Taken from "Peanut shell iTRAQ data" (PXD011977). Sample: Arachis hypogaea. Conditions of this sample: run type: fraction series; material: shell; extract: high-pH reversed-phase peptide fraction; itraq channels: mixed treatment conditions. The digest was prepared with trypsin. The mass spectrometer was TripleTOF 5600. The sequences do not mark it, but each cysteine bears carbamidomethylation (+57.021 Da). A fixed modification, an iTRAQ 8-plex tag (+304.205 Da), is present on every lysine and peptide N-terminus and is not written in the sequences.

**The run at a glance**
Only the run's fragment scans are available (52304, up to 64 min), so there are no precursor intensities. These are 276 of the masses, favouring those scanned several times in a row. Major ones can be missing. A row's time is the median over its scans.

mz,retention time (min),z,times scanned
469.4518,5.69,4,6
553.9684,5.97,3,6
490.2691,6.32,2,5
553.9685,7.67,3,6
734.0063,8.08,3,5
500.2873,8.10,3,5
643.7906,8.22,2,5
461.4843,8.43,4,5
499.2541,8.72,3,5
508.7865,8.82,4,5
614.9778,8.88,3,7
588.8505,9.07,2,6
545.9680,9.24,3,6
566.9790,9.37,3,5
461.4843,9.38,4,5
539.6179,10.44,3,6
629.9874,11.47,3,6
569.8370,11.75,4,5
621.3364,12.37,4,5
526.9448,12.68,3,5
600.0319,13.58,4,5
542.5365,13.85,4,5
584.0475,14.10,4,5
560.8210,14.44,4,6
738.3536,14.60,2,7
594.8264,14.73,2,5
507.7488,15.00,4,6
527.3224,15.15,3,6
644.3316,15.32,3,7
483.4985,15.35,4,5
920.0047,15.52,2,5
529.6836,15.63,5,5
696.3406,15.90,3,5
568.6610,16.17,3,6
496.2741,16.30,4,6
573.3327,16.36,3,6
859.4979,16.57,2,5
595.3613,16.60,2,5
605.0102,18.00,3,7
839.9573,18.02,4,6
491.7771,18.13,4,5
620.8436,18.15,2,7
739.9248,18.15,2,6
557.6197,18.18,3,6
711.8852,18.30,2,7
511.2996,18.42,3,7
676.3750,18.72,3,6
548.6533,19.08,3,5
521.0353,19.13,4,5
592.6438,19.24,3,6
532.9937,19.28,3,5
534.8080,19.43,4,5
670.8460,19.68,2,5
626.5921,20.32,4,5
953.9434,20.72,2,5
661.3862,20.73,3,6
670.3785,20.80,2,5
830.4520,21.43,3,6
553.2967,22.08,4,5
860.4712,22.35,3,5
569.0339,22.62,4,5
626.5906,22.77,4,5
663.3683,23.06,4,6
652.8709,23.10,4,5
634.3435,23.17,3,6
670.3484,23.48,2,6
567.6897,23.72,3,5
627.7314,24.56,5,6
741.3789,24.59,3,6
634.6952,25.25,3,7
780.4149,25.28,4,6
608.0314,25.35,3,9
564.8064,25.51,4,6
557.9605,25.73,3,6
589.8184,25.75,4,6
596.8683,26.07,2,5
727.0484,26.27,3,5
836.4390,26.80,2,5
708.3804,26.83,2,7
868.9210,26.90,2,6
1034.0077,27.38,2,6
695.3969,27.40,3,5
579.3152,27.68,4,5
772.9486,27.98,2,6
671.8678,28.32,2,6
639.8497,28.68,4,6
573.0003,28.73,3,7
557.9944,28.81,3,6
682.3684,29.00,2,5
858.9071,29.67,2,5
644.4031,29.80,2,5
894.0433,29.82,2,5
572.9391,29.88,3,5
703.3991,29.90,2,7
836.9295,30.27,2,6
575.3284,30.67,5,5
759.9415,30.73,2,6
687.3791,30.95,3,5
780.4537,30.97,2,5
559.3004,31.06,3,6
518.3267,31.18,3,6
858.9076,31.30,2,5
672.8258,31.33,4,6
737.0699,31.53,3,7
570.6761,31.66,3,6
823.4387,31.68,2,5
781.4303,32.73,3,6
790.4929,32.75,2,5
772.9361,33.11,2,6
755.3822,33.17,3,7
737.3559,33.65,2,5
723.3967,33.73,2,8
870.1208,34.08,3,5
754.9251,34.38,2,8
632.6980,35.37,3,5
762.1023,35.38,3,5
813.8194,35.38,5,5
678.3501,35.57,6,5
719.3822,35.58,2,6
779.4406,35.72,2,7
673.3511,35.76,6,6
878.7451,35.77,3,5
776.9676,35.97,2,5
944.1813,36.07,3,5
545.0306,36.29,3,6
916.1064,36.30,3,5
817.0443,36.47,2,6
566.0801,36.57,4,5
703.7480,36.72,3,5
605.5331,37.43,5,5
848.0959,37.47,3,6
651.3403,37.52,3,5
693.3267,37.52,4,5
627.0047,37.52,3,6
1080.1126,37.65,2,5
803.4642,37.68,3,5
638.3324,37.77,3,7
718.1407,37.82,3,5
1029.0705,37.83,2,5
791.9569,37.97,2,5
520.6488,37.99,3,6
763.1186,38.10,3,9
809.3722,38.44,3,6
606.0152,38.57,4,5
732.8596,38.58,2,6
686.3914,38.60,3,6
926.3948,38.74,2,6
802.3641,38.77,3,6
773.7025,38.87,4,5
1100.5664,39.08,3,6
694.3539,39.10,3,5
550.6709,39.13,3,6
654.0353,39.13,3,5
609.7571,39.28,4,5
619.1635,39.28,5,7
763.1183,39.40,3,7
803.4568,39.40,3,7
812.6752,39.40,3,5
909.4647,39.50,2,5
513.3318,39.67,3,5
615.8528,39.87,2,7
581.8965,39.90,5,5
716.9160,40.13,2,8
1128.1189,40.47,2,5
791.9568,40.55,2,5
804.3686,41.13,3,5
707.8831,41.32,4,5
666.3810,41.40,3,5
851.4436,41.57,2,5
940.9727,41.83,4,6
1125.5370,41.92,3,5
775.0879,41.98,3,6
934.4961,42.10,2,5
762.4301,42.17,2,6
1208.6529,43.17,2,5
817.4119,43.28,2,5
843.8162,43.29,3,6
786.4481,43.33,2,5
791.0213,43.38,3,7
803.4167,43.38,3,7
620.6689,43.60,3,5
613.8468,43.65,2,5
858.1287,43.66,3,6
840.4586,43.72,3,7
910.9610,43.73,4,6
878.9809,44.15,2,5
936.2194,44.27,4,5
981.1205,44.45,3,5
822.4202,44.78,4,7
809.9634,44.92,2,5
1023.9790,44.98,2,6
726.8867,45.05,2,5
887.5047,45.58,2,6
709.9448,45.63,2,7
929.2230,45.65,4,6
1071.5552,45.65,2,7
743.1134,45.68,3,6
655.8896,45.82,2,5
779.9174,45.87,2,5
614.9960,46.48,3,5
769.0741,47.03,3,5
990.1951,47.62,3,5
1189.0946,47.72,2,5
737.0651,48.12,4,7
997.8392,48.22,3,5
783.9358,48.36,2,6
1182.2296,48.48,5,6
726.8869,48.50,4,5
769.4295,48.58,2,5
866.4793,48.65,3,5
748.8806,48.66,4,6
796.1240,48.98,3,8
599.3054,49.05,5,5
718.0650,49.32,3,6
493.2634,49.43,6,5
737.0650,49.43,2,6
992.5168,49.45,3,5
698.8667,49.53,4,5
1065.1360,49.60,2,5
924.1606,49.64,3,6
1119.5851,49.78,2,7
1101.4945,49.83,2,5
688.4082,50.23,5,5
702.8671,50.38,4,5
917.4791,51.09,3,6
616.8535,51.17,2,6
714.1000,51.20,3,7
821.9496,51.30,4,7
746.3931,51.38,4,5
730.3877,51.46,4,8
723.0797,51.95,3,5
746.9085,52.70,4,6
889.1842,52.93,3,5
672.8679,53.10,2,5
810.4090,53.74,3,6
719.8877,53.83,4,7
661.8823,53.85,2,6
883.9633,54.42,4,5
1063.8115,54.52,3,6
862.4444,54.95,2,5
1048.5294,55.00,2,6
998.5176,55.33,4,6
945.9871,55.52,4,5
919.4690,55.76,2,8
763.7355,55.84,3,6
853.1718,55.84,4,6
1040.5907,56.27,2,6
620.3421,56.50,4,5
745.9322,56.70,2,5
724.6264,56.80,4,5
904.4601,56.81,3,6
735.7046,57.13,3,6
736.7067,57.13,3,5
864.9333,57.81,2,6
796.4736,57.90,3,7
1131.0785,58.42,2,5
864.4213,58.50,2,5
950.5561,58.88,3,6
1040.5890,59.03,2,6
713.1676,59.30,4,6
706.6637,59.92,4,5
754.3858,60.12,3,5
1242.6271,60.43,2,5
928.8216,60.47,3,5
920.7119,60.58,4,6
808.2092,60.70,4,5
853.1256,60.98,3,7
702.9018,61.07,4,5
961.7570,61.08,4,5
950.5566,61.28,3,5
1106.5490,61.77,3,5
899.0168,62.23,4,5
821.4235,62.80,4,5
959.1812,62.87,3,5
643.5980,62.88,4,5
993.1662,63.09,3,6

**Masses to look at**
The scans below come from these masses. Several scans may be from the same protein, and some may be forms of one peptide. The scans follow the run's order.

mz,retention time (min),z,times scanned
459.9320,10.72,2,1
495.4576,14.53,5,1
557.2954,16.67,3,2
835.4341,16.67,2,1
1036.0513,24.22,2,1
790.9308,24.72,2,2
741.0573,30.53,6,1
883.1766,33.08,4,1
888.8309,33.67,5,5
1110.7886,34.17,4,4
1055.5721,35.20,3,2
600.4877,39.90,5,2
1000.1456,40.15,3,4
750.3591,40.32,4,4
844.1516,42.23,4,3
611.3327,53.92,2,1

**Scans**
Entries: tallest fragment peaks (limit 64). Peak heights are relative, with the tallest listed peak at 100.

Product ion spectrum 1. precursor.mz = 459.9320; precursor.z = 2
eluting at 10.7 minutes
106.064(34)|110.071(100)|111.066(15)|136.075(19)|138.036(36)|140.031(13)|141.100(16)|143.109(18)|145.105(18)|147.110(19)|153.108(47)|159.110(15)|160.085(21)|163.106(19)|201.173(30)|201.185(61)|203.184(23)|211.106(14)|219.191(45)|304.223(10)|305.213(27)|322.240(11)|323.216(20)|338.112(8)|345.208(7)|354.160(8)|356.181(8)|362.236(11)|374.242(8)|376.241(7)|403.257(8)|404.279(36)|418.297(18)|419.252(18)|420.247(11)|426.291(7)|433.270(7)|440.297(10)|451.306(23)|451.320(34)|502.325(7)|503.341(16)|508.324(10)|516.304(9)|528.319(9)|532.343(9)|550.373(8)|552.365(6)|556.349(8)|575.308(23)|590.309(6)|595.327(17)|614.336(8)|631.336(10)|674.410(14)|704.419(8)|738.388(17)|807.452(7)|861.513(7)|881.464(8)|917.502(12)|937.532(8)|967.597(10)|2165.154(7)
Peptide call: unidentified

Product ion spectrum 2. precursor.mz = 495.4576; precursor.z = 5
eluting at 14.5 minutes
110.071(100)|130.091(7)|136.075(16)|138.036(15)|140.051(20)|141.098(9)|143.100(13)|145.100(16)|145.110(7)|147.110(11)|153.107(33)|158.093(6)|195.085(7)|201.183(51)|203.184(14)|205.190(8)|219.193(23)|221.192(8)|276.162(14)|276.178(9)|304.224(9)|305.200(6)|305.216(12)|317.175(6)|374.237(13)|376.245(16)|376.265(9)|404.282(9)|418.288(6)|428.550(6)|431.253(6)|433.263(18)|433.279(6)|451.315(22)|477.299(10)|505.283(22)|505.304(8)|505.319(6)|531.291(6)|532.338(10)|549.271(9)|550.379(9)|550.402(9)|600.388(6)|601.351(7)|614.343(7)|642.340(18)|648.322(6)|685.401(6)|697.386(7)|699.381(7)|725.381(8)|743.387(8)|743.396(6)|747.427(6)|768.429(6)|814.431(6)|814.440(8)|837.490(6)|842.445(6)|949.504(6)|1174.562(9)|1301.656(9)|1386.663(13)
Peptide call: AEHTAYQSHGIFFDNK, probability 90%
Ions assigned: 110.071 is imm. H, 136.075 is imm. Y, 376.245 is b(1), 451.315 is y(1), 477.299 is a(2), 505.283 is b(2), 614.343 is a(3), 642.340 is b(3), 725.381 is b(4)-H2O, 743.396 is b(4), 814.440 is b(5), 1174.562 is b(8)-H2O, 1386.663 is b(10)

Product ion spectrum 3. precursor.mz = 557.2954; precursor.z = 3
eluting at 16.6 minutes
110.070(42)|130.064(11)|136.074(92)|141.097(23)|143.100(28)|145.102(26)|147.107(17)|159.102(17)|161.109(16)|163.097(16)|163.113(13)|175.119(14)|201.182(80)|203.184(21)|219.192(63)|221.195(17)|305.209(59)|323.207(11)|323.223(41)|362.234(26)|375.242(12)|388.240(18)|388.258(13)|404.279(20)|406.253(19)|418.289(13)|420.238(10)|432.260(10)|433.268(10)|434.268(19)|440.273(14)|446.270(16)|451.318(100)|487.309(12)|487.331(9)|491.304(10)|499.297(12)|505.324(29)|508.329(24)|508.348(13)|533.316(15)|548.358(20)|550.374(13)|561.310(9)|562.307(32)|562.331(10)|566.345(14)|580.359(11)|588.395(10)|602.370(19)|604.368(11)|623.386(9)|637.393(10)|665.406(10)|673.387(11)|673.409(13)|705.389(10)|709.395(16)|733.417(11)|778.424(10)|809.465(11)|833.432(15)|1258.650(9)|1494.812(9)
Peptide call: QEFQCAGVALSR, probability 90%
Ions assigned: 175.119 is y(1), 375.242 is y(3), 433.268 is b(1), 446.270 is y(4), 562.307 is b(2), 602.370 is y(6), 673.409 is y(7), 709.395 is b(3), 833.432 is y(8)

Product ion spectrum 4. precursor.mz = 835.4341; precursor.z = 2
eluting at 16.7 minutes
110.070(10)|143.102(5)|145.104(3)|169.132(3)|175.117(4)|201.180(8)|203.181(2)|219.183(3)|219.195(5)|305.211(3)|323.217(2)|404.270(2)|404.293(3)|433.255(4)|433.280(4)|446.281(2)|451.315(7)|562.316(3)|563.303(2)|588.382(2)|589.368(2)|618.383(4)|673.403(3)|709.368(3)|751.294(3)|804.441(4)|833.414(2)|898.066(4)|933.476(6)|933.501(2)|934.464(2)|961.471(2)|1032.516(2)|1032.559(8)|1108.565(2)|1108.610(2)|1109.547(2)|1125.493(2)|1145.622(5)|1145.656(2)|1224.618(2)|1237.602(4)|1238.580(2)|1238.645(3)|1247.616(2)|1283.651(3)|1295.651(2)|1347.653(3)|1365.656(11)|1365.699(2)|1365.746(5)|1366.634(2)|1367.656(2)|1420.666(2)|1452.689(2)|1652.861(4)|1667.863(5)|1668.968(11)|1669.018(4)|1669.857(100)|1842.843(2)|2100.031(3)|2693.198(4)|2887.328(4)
The same neutral mass as scan 3, in a different charge state and at about the same time. Recurring here: scan 3's b(1), b(2), y(1), y(7) and y(8).
Peptide call: QEFQCAGVALSR, probability 90%
Ions assigned: 175.117 is y(1), 433.280 is b(1), 562.316 is b(2), 673.403 is y(7), 833.414 is y(8), 961.471 is y(9), 1108.565 is y(10), 1224.618 is b(8), 1237.602 is y(11), 1295.651 is b(9)

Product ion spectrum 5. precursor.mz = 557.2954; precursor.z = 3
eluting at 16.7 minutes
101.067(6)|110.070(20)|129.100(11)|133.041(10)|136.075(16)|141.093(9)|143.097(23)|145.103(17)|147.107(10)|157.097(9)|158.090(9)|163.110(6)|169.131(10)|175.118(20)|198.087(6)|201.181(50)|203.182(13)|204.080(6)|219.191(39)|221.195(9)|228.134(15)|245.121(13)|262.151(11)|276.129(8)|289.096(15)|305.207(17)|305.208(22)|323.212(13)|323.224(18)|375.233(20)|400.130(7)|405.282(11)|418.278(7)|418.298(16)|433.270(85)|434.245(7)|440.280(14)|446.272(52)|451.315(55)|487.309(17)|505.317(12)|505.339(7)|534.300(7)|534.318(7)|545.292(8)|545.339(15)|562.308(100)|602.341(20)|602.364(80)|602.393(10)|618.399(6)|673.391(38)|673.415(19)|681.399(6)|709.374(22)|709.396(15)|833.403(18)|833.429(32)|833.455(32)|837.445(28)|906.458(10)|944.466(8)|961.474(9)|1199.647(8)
Same precursor as scan 3 and at about the same time. The peaks in common include scan 3's b(1), b(2), y(1), y(3), y(4), y(6) and y(8).
Peptide call: QEFQCAGVALSR, probability 99%
Ions assigned: 129.100 is int. GV-CO, 133.041 is imm. C(cam), 157.097 is int. GV, 158.090 is y(1)-NH3, 175.118 is y(1), 228.134 is int. AGV, 245.121 is y(2)-NH3, 262.151 is y(2), 289.096 is int. QC, 375.233 is y(3), 405.282 is a(1), 433.270 is b(1), 446.272 is y(4), 534.318 is a(2), 545.292 is b(2)-NH3, 545.339 is y(5), 562.308 is b(2), 602.364 is y(6), 673.391 is y(7), 681.399 is a(3), 709.374 is b(3), 833.429 is y(8), 837.445 is b(4), 944.466 is y(9)-NH3, 961.474 is y(9)

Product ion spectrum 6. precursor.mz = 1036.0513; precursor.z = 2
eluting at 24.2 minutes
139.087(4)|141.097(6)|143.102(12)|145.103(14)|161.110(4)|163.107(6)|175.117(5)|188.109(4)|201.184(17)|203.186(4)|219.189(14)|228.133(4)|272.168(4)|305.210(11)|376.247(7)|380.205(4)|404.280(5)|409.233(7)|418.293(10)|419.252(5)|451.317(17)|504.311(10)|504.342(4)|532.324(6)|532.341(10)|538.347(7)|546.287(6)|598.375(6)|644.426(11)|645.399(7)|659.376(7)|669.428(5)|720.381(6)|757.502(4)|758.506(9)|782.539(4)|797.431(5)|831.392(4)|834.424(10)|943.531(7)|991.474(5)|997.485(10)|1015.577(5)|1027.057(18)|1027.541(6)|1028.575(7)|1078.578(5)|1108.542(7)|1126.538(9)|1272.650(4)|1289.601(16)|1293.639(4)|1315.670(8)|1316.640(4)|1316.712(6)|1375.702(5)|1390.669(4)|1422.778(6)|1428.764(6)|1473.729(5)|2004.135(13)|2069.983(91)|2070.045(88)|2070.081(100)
Peptide call: AQSENYEYLAFK, probability 99%
Ions assigned: 376.247 is b(1), 451.317 is y(1), 504.311 is b(2), 669.428 is y(3), 720.381 is b(4), 834.424 is b(5), 997.485 is b(6), 1027.057 is precursor-H2O++, 1027.541 is precursor-NH3++, 1108.542 is b(7)-H2O, 1126.538 is b(7), 1289.601 is b(8), 1473.729 is b(10)

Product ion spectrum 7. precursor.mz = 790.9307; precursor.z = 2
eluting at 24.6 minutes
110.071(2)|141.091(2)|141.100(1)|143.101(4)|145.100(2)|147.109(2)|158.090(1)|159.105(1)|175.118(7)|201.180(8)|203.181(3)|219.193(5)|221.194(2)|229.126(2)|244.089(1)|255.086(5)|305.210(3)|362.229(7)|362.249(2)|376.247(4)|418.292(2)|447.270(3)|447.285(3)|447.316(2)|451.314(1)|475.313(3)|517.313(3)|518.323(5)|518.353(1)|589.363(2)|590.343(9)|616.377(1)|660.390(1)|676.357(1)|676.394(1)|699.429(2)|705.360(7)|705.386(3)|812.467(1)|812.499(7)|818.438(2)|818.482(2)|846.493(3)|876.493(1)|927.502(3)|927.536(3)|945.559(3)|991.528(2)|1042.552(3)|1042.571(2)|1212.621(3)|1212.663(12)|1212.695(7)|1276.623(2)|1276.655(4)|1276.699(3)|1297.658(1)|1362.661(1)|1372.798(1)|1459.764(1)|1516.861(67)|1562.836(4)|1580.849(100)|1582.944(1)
Peptide call: GIDDIM[Oxidation]VSLAAR, probability 90%
Ions assigned: 158.090 is y(1)-NH3, 175.118 is y(1), 229.126 is y(2)-NH3, 305.210 is intact tag, 362.229 is b(1), 447.316 is a(2), 475.313 is b(2), 517.313 is y(5), 590.343 is b(3), 616.377 is y(6), 705.360 is b(4), 812.499 is y(8)-CH4SO, 818.438 is b(5), 876.493 is y(8), 991.528 is y(9), 1042.552 is y(10)-CH4SO, 1580.849 is precursor

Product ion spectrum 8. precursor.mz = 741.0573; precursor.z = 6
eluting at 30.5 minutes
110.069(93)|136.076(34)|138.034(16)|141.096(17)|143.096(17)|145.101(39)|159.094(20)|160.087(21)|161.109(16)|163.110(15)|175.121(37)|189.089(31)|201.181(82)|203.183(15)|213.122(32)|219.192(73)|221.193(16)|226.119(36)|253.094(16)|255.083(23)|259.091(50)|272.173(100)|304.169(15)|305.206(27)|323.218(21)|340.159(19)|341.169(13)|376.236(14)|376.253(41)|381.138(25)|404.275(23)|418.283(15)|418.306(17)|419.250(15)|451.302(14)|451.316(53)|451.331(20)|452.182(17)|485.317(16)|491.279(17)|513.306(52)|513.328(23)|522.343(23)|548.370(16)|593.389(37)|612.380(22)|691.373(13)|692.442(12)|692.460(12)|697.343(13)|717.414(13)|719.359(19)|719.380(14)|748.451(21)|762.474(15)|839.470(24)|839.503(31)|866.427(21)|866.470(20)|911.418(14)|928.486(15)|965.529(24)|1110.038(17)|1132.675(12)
Peptide call: AHVQVVDSN[Deamidated]GNRVYDEELQEGHVLVVPQNFAVAAK, probability 40%; AHVQVVDSNGN[Deamidated]RVYDEELQEGHVLVVPQNFAVAAK, probability 5%; AHVQVVDSNGNRVYDEELQEGHVLVVPQN[Deamidated]FAVAAK, probability 5%
Ions assigned for the first candidate: 110.069 is imm. H, 136.076 is imm. Y, 340.159 is int. PQN, 376.253 is b(1), 451.316 is y(1), 485.317 is a(2), 513.306 is b(2), 593.389 is y(3), 612.380 is b(3), 692.460 is y(4), 839.503 is b(5), 866.470 is y(21)+++

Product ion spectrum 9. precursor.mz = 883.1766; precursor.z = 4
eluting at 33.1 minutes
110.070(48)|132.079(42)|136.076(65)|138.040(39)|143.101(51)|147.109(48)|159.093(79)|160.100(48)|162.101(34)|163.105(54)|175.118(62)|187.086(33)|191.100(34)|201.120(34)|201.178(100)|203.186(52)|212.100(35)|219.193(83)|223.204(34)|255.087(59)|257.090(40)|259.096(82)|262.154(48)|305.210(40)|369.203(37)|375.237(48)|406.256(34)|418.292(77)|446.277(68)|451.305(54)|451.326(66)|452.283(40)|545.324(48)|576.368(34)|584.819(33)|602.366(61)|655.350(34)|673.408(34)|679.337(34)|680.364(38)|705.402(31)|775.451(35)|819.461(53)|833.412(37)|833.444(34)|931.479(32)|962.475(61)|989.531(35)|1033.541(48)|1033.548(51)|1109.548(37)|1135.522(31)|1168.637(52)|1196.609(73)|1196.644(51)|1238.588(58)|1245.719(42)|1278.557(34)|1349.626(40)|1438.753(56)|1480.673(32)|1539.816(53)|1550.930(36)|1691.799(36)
Against scan 3, this peptide measures about 1859.81 Da heavier. The peaks in common include scan 3's y(1), y(3), y(4), y(6), y(7) and y(8).
Peptide call: RIESEGGYIETWNPNNQEFQCAGVALSR, probability 90%
Ions assigned: 136.076 is imm. Y, 159.093 is imm. W, 175.118 is y(1), 262.154 is y(2), 375.237 is y(3), 446.277 is y(4), 602.366 is y(6), 655.350 is b(9)++, 673.408 is y(7), 833.444 is y(8), 1033.548 is b(7), 1168.637 is a(8), 1196.609 is b(8), 1438.753 is b(10), 1539.816 is b(11)

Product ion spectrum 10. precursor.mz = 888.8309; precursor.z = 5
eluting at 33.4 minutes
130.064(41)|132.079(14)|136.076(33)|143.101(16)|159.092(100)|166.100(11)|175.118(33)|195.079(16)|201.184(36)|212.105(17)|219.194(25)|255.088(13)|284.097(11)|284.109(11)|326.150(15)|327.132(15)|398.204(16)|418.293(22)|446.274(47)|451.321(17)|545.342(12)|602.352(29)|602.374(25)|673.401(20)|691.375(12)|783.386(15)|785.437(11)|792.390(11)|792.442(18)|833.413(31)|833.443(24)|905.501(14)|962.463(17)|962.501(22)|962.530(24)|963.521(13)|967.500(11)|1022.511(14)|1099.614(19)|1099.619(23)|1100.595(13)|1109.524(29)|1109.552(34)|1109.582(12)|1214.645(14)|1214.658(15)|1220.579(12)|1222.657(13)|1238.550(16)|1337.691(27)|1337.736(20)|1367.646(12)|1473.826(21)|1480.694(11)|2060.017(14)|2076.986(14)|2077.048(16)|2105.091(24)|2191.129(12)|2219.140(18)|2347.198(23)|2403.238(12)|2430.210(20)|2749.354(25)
Peptide call: LNAQRPDNRIESEGGYIETWNPNNQEFQ[Deamidated]CAGVALSR via the M+1 peak, probability 30%; LNAQRPDNRIESEGGYIETWN[Deamidated]PNNQEFQ[Deamidated]CAGVALSR, probability 15%; LNAQRPDN[Deamidated]RIESEGGYIETWNPNNQEFQ[Deamidated]CAGVALSR, probability 15%; LNAQRPDNRIESEGGYIETWNPNNQEFECAGVALSR via the M+1 peak, probability 10%
Ions assigned for the first candidate: 136.076 is imm. Y, 159.092 is imm. W, 175.118 is y(1), 212.105 is int. NP, 326.150 is int. NPN, 327.132 is int. PDN, 418.293 is b(1), 446.274 is y(4), 545.342 is y(5), 602.352 is y(6), 673.401 is y(7), 833.443 is y(8), 962.463 is y(9), 962.501 is b(15)-H2O++, 1099.614 is b(7), 1100.595 is b(17)-H2O++, 1109.552 is y(10), 1109.582 is b(17)++, 1220.579 is y(11)-H2O, 1480.694 is y(13), 2105.091 is b(16), 2347.198 is b(18), 2430.210 is b(19)-H2O

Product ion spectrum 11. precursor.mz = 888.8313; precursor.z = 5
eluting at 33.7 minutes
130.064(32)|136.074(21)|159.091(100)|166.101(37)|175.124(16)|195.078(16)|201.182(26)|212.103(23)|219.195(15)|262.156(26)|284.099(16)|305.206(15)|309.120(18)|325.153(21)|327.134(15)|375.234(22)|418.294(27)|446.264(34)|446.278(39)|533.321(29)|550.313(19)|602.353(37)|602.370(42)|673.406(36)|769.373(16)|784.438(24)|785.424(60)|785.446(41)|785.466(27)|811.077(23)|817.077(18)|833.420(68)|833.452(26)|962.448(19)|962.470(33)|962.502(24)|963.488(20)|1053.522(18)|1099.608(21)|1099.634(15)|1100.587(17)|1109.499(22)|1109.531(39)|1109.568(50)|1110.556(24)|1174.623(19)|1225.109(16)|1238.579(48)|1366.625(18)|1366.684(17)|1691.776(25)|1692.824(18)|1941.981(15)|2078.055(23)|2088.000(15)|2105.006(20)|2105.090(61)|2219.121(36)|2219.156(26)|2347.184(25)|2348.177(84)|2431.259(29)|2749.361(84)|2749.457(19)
Relative to scan 9, this peptide measures about 910.44 Da heavier. Recurring here: scan 9's y(2), y(3), y(4), y(6) and y(7).
Peptide call: LN[Deamidated]AQRPDNRIESEGGYIETWNPNNQEFQ[Deamidated]CAGVALSR, probability 55%; LNAQRPDN[Deamidated]RIESEGGYIETWNPNNQEFQ[Deamidated]CAGVALSR, probability 15%; LNAQRPDNRIESEGGYIETWNPNNQEFQ[Deamidated]CAGVALSR via the M+1 peak, probability 10%
Ions assigned for the first candidate: 136.074 is imm. Y, 159.091 is imm. W, 212.103 is int. NP, 262.156 is y(2), 375.234 is y(3), 418.294 is b(1), 446.278 is y(4), 533.321 is b(2), 602.370 is y(6), 673.406 is y(7), 817.077 is b(19)+++, 833.420 is y(8), 962.470 is y(9), 963.488 is b(15)-NH3++, 1053.522 is b(16)++, 1100.587 is b(7), 1109.531 is y(10), 1225.109 is b(19)++, 1238.579 is y(11), 1366.625 is y(12), 1366.684 is b(21)-NH3++, 1691.776 is y(15), 2088.000 is b(16)-H2O, 2219.121 is b(17), 2348.177 is b(18), 2749.361 is b(21)

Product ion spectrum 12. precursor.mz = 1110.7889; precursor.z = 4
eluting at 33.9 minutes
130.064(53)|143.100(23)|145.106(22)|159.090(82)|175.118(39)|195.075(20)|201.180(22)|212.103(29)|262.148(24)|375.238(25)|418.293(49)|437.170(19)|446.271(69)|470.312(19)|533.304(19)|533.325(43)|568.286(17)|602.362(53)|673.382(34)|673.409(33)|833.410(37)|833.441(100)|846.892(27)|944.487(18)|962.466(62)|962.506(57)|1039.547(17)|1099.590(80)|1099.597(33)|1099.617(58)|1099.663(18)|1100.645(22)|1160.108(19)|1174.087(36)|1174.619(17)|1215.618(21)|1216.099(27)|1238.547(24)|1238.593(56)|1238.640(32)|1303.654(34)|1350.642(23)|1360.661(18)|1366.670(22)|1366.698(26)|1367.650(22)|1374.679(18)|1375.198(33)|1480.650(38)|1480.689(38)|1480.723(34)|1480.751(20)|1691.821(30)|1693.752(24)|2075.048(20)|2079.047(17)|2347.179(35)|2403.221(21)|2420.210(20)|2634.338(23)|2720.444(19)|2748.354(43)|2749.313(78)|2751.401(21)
Against scan 9, the neutral mass is about 910.45 Da heavier. Recurring here: scan 9's y(1), y(2), y(3), y(4), y(6), y(7) and y(8).
Peptide call: LNAQRPDNRIESEGGYIETWNPN[Deamidated]NQEFQ[Deamidated]CAGVALSR, probability 50%; LNAQRPDNRIESEGGYIETWNPN[Deamidated]N[Deamidated]QEFQCAGVALSR, probability 15%; LNAQRPDNRIESEGGYIETWNPN[Deamidated]NQEFQCAGVALSR via the M+1 peak, probability 5%; LNAQRPDNRIESEGGYIETWNPNNQEFQ[Deamidated]CAGVALSR via the M+1 peak, probability 5%
Ions assigned for the first candidate: 159.090 is imm. W, 175.118 is y(1), 212.103 is int. NP, 262.148 is y(2), 375.238 is y(3), 418.293 is b(1), 446.271 is y(4), 602.362 is y(6), 673.409 is y(7), 833.441 is y(8), 846.892 is y(15)++, 962.466 is y(9), 962.506 is b(15)-H2O++, 1099.617 is b(7), 1174.087 is b(18)++, 1215.618 is b(19)-H2O++, 1216.099 is b(19)-NH3++, 1238.593 is y(11), 1374.679 is b(21)++, 1480.689 is y(13), 1480.723 is b(23)++, 2347.179 is b(18), 2634.338 is b(20), 2748.354 is b(21)

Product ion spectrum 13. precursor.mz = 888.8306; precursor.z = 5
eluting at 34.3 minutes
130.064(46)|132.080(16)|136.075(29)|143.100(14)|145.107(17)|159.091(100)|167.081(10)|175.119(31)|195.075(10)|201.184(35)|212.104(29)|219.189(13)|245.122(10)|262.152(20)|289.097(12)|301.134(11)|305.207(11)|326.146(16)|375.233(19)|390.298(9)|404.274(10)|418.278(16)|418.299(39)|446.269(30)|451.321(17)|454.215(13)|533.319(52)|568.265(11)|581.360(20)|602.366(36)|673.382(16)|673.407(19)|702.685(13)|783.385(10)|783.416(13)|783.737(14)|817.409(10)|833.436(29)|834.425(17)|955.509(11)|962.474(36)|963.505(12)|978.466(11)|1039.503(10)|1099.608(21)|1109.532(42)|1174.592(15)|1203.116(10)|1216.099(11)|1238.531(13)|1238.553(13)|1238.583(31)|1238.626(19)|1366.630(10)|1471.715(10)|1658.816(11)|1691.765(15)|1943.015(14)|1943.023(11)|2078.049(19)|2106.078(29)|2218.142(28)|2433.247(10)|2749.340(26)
Compared with scan 9, the neutral mass is about 910.44 Da heavier. Recurring here: scan 9's y(1), y(2), y(3), y(4), y(6), y(7) and y(8).
Peptide call: LN[Deamidated]AQRPDNRIESEGGYIETWNPNNQEFQ[Deamidated]CAGVALSR, probability 60%; LNAQRPDN[Deamidated]RIESEGGYIETWNPNNQEFQ[Deamidated]CAGVALSR, probability 10%
Ions assigned for the first candidate: 136.075 is imm. Y, 159.091 is imm. W, 175.119 is y(1), 212.104 is int. NP, 245.122 is y(2)-NH3, 262.152 is y(2), 289.097 is int. CAG, 326.146 is int. NPN, 375.233 is y(3), 390.298 is a(1), 418.299 is b(1), 446.269 is y(4), 533.319 is b(2), 602.366 is y(6), 673.407 is y(7), 702.685 is b(16)+++, 783.385 is b(18)+++, 833.436 is y(8), 962.474 is y(9), 1109.532 is y(10), 1174.592 is b(18)++, 1216.099 is b(19)-H2O++, 1238.583 is y(11), 1366.630 is y(12), 1471.715 is b(23)-H2O++, 1691.765 is y(15), 1943.015 is b(15), 2078.049 is a(16), 2106.078 is b(16), 2749.340 is b(21)

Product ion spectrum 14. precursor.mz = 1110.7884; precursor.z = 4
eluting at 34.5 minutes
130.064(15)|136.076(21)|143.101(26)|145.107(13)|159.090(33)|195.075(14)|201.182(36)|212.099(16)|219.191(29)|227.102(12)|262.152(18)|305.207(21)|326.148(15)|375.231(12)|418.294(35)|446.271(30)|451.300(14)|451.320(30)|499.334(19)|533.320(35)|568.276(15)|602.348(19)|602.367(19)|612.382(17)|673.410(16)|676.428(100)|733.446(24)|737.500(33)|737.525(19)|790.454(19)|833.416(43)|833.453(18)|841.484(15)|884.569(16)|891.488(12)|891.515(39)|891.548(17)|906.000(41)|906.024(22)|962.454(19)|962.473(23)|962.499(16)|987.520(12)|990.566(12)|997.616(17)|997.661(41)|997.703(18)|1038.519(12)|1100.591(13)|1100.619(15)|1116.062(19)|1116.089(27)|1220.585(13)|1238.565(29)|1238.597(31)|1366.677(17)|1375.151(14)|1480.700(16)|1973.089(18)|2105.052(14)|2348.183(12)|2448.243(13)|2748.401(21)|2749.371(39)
Against scan 9, this peptide measures about 910.45 Da heavier. Shared peaks include scan 9's y(2), y(3), y(4), y(6) and y(7).
Peptide call: LN[Deamidated]AQRPDNRIESEGGYIETWNPNNQEFQ[Deamidated]CAGVALSR, probability 55%; LN[Deamidated]AQRPDNRIESEGGYIETWNPNNQEFQCAGVALSR via the M+1 peak, probability 15%; LNAQRPDNRIESEGGYIETWNPNNQEFQ[Deamidated]CAGVALSR via the M+1 peak, probability 5%
Ions assigned for the first candidate: 136.076 is imm. Y, 159.090 is imm. W, 262.152 is y(2), 326.148 is int. NPN, 375.231 is y(3), 418.294 is b(1), 446.271 is y(4), 533.320 is b(2), 602.367 is y(6), 673.410 is y(7), 833.416 is y(8), 962.473 is y(9), 1100.591 is b(7), 1220.585 is y(11)-H2O, 1238.597 is y(11), 1366.677 is b(21)-NH3++, 1375.151 is b(21)++, 1480.700 is y(13), 2348.183 is b(18), 2749.371 is b(21)

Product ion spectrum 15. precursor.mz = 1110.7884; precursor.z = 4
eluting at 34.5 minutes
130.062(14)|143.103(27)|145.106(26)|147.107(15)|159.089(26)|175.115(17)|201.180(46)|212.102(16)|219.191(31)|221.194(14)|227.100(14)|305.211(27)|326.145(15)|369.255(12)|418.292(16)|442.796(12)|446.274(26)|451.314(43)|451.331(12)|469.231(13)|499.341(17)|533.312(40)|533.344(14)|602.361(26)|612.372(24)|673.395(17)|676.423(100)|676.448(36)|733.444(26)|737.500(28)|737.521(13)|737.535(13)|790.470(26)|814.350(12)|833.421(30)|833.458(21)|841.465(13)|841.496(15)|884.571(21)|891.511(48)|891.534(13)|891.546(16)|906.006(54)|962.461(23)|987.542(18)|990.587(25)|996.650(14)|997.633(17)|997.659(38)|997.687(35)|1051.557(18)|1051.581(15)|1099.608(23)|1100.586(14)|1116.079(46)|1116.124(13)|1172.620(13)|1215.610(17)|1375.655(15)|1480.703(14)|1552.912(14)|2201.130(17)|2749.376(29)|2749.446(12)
Peptide call: LN[Deamidated]AQRPDN[Deamidated]RIESEGGYIETWNPNNQEFQCAGVALSR, probability 30%; LN[Deamidated]AQRPDNRIESEGGYIETWNPNNQEFQ[Deamidated]CAGVALSR, probability 10%; LN[Deamidated]AQRPDNRIESEGGYIETWN[Deamidated]PNNQEFQCAGVALSR, probability 5%
Ions assigned for the first candidate: 159.089 is imm. W, 175.115 is y(1), 305.211 is intact tag, 418.292 is b(1), 446.274 is y(4), 533.312 is b(2), 602.361 is y(6), 673.395 is y(7), 833.421 is y(8), 1100.586 is b(7), 1215.610 is b(8), 1375.655 is b(21)++, 1480.703 is precursor+++

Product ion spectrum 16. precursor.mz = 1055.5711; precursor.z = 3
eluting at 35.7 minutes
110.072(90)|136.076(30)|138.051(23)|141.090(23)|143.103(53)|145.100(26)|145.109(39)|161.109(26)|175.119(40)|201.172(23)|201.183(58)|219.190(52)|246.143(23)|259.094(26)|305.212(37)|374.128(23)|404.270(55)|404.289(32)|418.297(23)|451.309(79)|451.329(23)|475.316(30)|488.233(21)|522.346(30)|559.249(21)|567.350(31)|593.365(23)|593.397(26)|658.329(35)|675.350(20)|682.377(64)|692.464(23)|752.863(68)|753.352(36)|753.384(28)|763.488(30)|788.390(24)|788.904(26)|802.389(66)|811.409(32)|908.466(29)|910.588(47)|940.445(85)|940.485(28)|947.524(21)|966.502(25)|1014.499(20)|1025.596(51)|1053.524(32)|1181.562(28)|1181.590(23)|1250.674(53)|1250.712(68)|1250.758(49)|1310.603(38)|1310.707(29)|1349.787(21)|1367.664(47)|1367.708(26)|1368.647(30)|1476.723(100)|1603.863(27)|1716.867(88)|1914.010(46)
Peptide call: VYDEELQEGHVLVVPQN[Deamidated]FAVAAK, probability 85%; VYDEELQEGHVLVVPQ[Deamidated]NFAVAAK, probability 5%
Ions assigned for the first candidate: 110.072 is imm. H, 136.076 is imm. Y, 305.212 is intact tag, 522.346 is y(2), 559.249 is int. PQN[Deamidated]FA, 567.350 is b(2), 593.397 is y(3), 682.377 is b(3), 692.464 is y(4), 752.863 is b(10)++, 763.488 is y(5), 802.389 is b(11)++, 811.409 is b(4), 908.466 is b(13)++, 940.445 is b(5), 1025.596 is y(7), 1053.524 is b(6), 1181.590 is b(7), 1250.712 is y(9), 1349.787 is y(10), 1367.664 is b(9), 1716.867 is b(12)

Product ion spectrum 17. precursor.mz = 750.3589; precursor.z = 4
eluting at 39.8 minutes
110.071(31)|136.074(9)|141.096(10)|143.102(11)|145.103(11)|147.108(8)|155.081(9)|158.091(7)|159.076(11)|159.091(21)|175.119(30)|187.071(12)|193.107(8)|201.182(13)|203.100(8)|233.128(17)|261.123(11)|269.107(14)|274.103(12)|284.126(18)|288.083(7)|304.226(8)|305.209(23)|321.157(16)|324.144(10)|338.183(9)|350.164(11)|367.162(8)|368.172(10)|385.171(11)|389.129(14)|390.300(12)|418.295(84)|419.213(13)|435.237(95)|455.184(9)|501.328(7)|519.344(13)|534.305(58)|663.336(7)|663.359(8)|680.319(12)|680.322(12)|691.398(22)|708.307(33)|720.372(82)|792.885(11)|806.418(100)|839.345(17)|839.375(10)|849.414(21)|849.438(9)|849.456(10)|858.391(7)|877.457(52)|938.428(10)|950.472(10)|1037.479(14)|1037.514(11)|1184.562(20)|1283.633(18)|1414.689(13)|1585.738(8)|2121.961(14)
Peptide call: ITGDDAPGETWHMVFSTEGEVPYR, probability 99%
Ions assigned: 110.071 is imm. H, 136.074 is imm. Y, 155.081 is int. PG, 158.091 is y(1)-NH3, 159.076 is int. TG, 159.091 is imm. W, 175.119 is y(1), 187.071 is int. DA, 233.128 is int. PY-CO, 261.123 is int. PY, 269.107 is int. HM, 274.103 is int. TGD, 284.126 is int. DAP, 288.083 is int. GDD, 321.157 is y(2)-NH3, 324.144 is int. WH, 338.183 is y(2), 385.171 is int. PGET, 389.129 is int. TGDD, 390.300 is a(1), 418.295 is b(1), 435.237 is y(3), 455.184 is int. WHM, 501.328 is b(2)-H2O, 519.344 is b(2), 534.305 is y(4), 663.336 is y(5), 691.398 is b(4), 708.307 is int. PGETWH, 720.372 is y(6), 792.885 is b(12)++, 806.418 is b(5), 849.414 is y(7), 858.391 is b(13)++, 877.457 is b(6), 950.472 is y(8), 1037.479 is y(9), 1184.562 is y(10), 1283.633 is y(11), 1414.689 is y(12), 2121.961 is y(18)

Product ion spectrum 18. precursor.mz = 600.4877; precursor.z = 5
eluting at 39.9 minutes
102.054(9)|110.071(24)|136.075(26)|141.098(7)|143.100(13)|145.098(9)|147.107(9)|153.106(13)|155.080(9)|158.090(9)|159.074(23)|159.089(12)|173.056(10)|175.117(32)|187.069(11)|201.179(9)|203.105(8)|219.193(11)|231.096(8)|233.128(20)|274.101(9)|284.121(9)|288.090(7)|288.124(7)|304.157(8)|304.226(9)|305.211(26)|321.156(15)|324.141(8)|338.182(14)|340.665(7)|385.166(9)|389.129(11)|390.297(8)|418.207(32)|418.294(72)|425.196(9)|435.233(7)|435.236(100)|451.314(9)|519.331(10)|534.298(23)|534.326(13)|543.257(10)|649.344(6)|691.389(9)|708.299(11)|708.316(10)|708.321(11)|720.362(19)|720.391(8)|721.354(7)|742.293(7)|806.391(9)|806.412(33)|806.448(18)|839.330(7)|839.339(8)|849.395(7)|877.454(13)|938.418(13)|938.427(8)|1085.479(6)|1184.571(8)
Same neutral mass as scan 17, at another charge and at about the same time. Shared peaks include that scan's b(6), y(1), y(2), y(3), y(4), y(6), y(7) and y(10).
Peptide call: ITGDDAPGETWHMVFSTEGEVPYR, probability 90%
Ions assigned: 102.054 is imm. E, 110.071 is imm. H, 136.075 is imm. Y, 155.080 is int. PG, 158.090 is y(1)-NH3, 159.074 is int. TG, 159.089 is imm. W, 173.056 is int. GD, 175.117 is y(1), 187.069 is int. DA, 231.096 is int. ET, 274.101 is int. TGD, 284.121 is int. DAP, 305.211 is intact tag, 321.156 is y(2)-NH3, 324.141 is int. WH, 338.182 is y(2), 385.166 is int. PGET, 389.129 is int. TGDD, 390.297 is a(1), 418.207 is y(3)-NH3, 418.294 is b(1), 435.236 is y(3), 519.331 is b(2), 534.298 is y(4), 691.389 is b(4), 720.362 is y(6), 806.412 is b(5), 849.395 is y(7), 877.454 is b(6), 1184.571 is y(10)

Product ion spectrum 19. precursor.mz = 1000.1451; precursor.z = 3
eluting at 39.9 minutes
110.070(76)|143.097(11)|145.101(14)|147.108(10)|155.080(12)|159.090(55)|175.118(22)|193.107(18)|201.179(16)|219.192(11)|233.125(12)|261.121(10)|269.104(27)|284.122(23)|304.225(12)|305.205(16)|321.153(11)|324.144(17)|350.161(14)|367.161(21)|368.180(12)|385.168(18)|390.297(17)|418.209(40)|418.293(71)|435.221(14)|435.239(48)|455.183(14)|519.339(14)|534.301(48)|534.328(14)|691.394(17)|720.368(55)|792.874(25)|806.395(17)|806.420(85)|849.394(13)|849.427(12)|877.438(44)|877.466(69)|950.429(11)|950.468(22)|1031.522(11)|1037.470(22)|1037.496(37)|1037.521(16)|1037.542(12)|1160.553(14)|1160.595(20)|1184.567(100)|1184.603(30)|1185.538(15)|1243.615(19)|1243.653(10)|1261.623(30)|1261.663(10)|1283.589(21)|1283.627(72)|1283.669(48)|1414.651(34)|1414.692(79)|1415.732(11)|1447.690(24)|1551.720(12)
The same neutral mass as scan 17, at another charge and at about the same time. The peaks in common include scan 17's y(3), y(4), y(6), y(7), y(8), y(9), y(10) and y(11).
Peptide call: ITGDDAPGETWHMVFSTEGEVPYR, probability 99%
Ions assigned: 110.070 is imm. H, 155.080 is int. PG, 159.090 is imm. W, 175.118 is y(1), 233.125 is int. PY-CO, 261.121 is int. PY, 269.104 is int. HM, 284.122 is int. DAP, 321.153 is y(2)-NH3, 324.144 is int. WH, 385.168 is int. PGET, 390.297 is a(1), 418.209 is y(3)-NH3, 418.293 is b(1), 435.221 is int. VFST, 435.239 is y(3), 455.183 is int. WHM, 519.339 is b(2), 534.301 is y(4), 691.394 is b(4), 720.368 is y(6), 792.874 is b(12)++, 806.420 is b(5), 849.394 is y(7), 877.466 is b(6), 950.468 is y(8), 1031.522 is b(8), 1037.496 is y(9), 1160.553 is b(9), 1184.567 is y(10), 1243.615 is b(10)-H2O, 1261.623 is b(10), 1283.627 is y(11), 1414.651 is y(12), 1447.690 is b(11), 1551.720 is y(13)

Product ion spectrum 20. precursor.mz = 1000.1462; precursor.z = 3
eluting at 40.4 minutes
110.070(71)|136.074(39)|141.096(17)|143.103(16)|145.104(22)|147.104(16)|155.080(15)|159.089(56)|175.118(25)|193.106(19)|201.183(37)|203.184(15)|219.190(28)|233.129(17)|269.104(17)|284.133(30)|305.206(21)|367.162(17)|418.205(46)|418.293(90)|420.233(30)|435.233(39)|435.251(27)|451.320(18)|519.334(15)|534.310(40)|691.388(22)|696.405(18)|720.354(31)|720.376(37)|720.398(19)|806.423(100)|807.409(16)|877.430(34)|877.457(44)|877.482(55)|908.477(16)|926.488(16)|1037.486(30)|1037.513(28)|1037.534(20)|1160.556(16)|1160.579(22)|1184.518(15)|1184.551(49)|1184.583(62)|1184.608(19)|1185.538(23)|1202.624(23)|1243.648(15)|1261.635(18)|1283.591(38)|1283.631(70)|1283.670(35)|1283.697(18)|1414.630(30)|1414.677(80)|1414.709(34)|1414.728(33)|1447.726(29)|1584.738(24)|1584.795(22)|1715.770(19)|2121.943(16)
The same precursor as scan 19. The peaks in common include scan 19's y(1), y(3), y(4), y(6), y(9), y(10), y(11) and y(12).
Peptide call: ITGDDAPGETWHMVFSTEGEVPYR, probability 99%
Ions assigned: 110.070 is imm. H, 136.074 is imm. Y, 155.080 is int. PG, 159.089 is imm. W, 175.118 is y(1), 269.104 is int. HM, 418.205 is y(3)-NH3, 418.293 is b(1), 435.233 is y(3), 534.310 is y(4), 691.388 is b(4), 720.376 is y(6), 806.423 is b(5), 877.457 is b(6), 1037.486 is y(9), 1160.579 is b(9), 1184.551 is y(10), 1261.635 is b(10), 1283.631 is y(11), 1414.677 is y(12), 1447.726 is b(11), 1584.738 is b(12), 1715.770 is b(13), 2121.943 is y(18)

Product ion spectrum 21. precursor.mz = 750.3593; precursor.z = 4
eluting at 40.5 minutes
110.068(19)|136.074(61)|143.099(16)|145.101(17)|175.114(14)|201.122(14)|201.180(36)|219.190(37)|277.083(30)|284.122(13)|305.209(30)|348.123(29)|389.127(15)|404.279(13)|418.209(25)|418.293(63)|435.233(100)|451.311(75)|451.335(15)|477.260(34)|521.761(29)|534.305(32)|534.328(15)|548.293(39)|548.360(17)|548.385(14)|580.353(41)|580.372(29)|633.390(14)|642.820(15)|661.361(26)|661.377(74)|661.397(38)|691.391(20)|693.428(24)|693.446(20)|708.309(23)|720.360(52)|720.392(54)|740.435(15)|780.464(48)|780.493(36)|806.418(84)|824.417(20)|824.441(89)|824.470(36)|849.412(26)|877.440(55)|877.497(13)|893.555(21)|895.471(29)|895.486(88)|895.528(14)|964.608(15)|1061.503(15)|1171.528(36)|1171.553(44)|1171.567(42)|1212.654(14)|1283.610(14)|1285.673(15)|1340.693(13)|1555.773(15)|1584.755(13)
The same precursor as scan 17. Recurring here: scan 17's b(4), b(5), b(6), y(3), y(4), y(6), y(7) and y(11).
Peptide call: ITGDDAPGETWHMVFSTEGEVPYR, probability 90%
Ions assigned: 110.068 is imm. H, 136.074 is imm. Y, 284.122 is int. DAP, 305.209 is intact tag, 389.127 is int. TGDD, 418.209 is y(3)-NH3, 418.293 is b(1), 435.233 is y(3), 534.305 is y(4), 691.391 is b(4), 708.309 is int. PGETWH, 720.360 is y(6), 806.418 is b(5), 849.412 is y(7), 877.440 is b(6), 1061.503 is y(18)++, 1283.610 is y(11), 1584.755 is b(12)
Likely also present: GDALYAM[Oxidation]ELALSLEK/3 at m/z 750.08, with 477.260 is b(2), 548.293 is b(3), 661.377 is b(4), 693.446 is y(3), 824.441 is b(5), 893.555 is y(5), 895.486 is b(6), 1171.553 is b(8)

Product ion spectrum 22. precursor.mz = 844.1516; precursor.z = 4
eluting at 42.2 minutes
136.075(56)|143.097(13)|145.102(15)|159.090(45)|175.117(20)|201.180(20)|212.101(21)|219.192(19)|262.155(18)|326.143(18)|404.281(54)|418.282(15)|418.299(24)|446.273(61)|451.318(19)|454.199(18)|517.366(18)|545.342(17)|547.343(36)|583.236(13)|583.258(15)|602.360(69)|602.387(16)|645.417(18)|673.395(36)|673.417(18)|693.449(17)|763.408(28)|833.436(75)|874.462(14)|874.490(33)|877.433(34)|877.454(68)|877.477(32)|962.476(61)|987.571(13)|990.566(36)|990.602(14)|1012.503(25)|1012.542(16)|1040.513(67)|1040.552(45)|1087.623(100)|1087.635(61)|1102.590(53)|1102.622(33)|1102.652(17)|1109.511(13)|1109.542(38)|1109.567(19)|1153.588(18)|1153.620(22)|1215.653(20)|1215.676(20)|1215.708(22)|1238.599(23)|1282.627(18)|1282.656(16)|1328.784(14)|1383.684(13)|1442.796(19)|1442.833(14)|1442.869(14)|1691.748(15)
Against scan 9, the neutral mass is about 156.10 Da lighter. Recurring here: scan 9's y(1), y(2), y(4), y(6), y(7) and y(8). Moved by the same mass: that scan's b(7) to 877.454 (b(6) here), b(8) to 1040.513 (b(7) here), b(10) to 1282.656 (b(9) here).
Peptide call: IESEGGYIETWNPNNQEFQCAGVALSR, probability 99%
Ions assigned: 136.075 is imm. Y, 159.090 is imm. W, 175.117 is y(1), 262.155 is y(2), 418.299 is b(1), 446.273 is y(4), 545.342 is y(5), 547.343 is b(2), 602.360 is y(6), 673.395 is y(7), 763.408 is b(4), 833.436 is y(8), 877.454 is b(6), 1040.513 is b(7), 1153.620 is b(8), 1282.656 is b(9), 1383.684 is b(10)
Likely also present: VLQNDIDLLNPPAELEK/3 at m/z 843.81, with 451.318 is y(1), 517.366 is b(2), 693.449 is y(3), 874.490 is b(5), 1087.635 is y(7), 1328.784 is b(9)

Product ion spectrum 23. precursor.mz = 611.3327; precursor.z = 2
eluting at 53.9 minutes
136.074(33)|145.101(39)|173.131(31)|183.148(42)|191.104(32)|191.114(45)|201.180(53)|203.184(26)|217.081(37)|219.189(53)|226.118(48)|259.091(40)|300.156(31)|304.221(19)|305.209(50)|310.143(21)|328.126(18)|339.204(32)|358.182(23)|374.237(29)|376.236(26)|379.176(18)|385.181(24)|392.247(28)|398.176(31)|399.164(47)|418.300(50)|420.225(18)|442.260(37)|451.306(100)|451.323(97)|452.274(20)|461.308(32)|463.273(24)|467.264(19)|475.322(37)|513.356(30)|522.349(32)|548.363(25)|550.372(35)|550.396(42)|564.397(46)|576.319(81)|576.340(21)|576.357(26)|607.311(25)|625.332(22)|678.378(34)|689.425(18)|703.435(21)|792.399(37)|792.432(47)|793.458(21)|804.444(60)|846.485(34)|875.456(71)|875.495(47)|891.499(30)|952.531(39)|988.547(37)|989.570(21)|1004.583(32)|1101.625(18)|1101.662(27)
Peptide call: unidentified

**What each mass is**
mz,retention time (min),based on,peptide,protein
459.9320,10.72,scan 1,no label,-
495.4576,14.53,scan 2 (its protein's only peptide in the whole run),AEHTAYQSHGIFFDNK,Tim44-like domain-containing protein (A0A444YLR5) (rests on one peptide)
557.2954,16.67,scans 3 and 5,QEFQCAGVALSR,Iso-Ara h3 (Q0GM57)
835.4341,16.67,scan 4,QEFQCAGVALSR,Iso-Ara h3 (Q0GM57)
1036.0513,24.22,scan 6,AQSENYEYLAFK,Iso-Ara h3 (Q0GM57)
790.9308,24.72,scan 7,GIDDIM[Oxidation]VSLAAR,"Ferredoxin--NADP reductase, chloroplastic (A0A445EUV7)"
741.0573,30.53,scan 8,AHVQVVDSN[Deamidated]GNRVYDEELQEGHVLVVPQNFAVAAK (only a guess),"Iso-Ara h3 (Q0GM57), if the peptide is right"
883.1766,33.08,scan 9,RIESEGGYIETWNPNNQEFQCAGVALSR,Iso-Ara h3 (Q0GM57)
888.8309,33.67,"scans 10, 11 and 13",LN[Deamidated]AQRPDNRIESEGGYIETWNPNNQEFQ[Deamidated]CAGVALSR (uncertain),"Iso-Ara h3 (Q0GM57), if the peptide is right"
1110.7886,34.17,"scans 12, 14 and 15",LN[Deamidated]AQRPDNRIESEGGYIETWNPNNQEFQ[Deamidated]CAGVALSR (uncertain),"Iso-Ara h3 (Q0GM57), if the peptide is right"
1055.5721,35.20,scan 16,VYDEELQEGHVLVVPQN[Deamidated]FAVAAK (site uncertain),Iso-Ara h3 (Q0GM57)
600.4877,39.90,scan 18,ITGDDAPGETWHMVFSTEGEVPYR,"Ferredoxin--NADP reductase, chloroplastic (A0A445EUV7)"
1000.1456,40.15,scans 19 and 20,ITGDDAPGETWHMVFSTEGEVPYR,"Ferredoxin--NADP reductase, chloroplastic (A0A445EUV7)"
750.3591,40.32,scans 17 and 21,ITGDDAPGETWHMVFSTEGEVPYR,"Ferredoxin--NADP reductase, chloroplastic (A0A445EUV7)"
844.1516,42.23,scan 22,IESEGGYIETWNPNNQEFQCAGVALSR,Iso-Ara h3 (Q0GM57)
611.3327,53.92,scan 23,no label,-

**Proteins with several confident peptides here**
- Scans 3, 4, 5, 6, 9, 16 and 22: 5 peptides of Iso-Ara h3 (Q0GM57). These scans cover residues 45-72 and 417-451 of its 512 residues. Scans 8, 10, 11, 12, 13, 14 and 15 may belong here too.
- Scans 7, 17, 18, 19, 20 and 21: 2 peptides of Ferredoxin--NADP reductase, chloroplastic (Ahy_A01g003976, A0A445EUV7). These scans cover residues 97-120 and 329-340 of its 363 residues.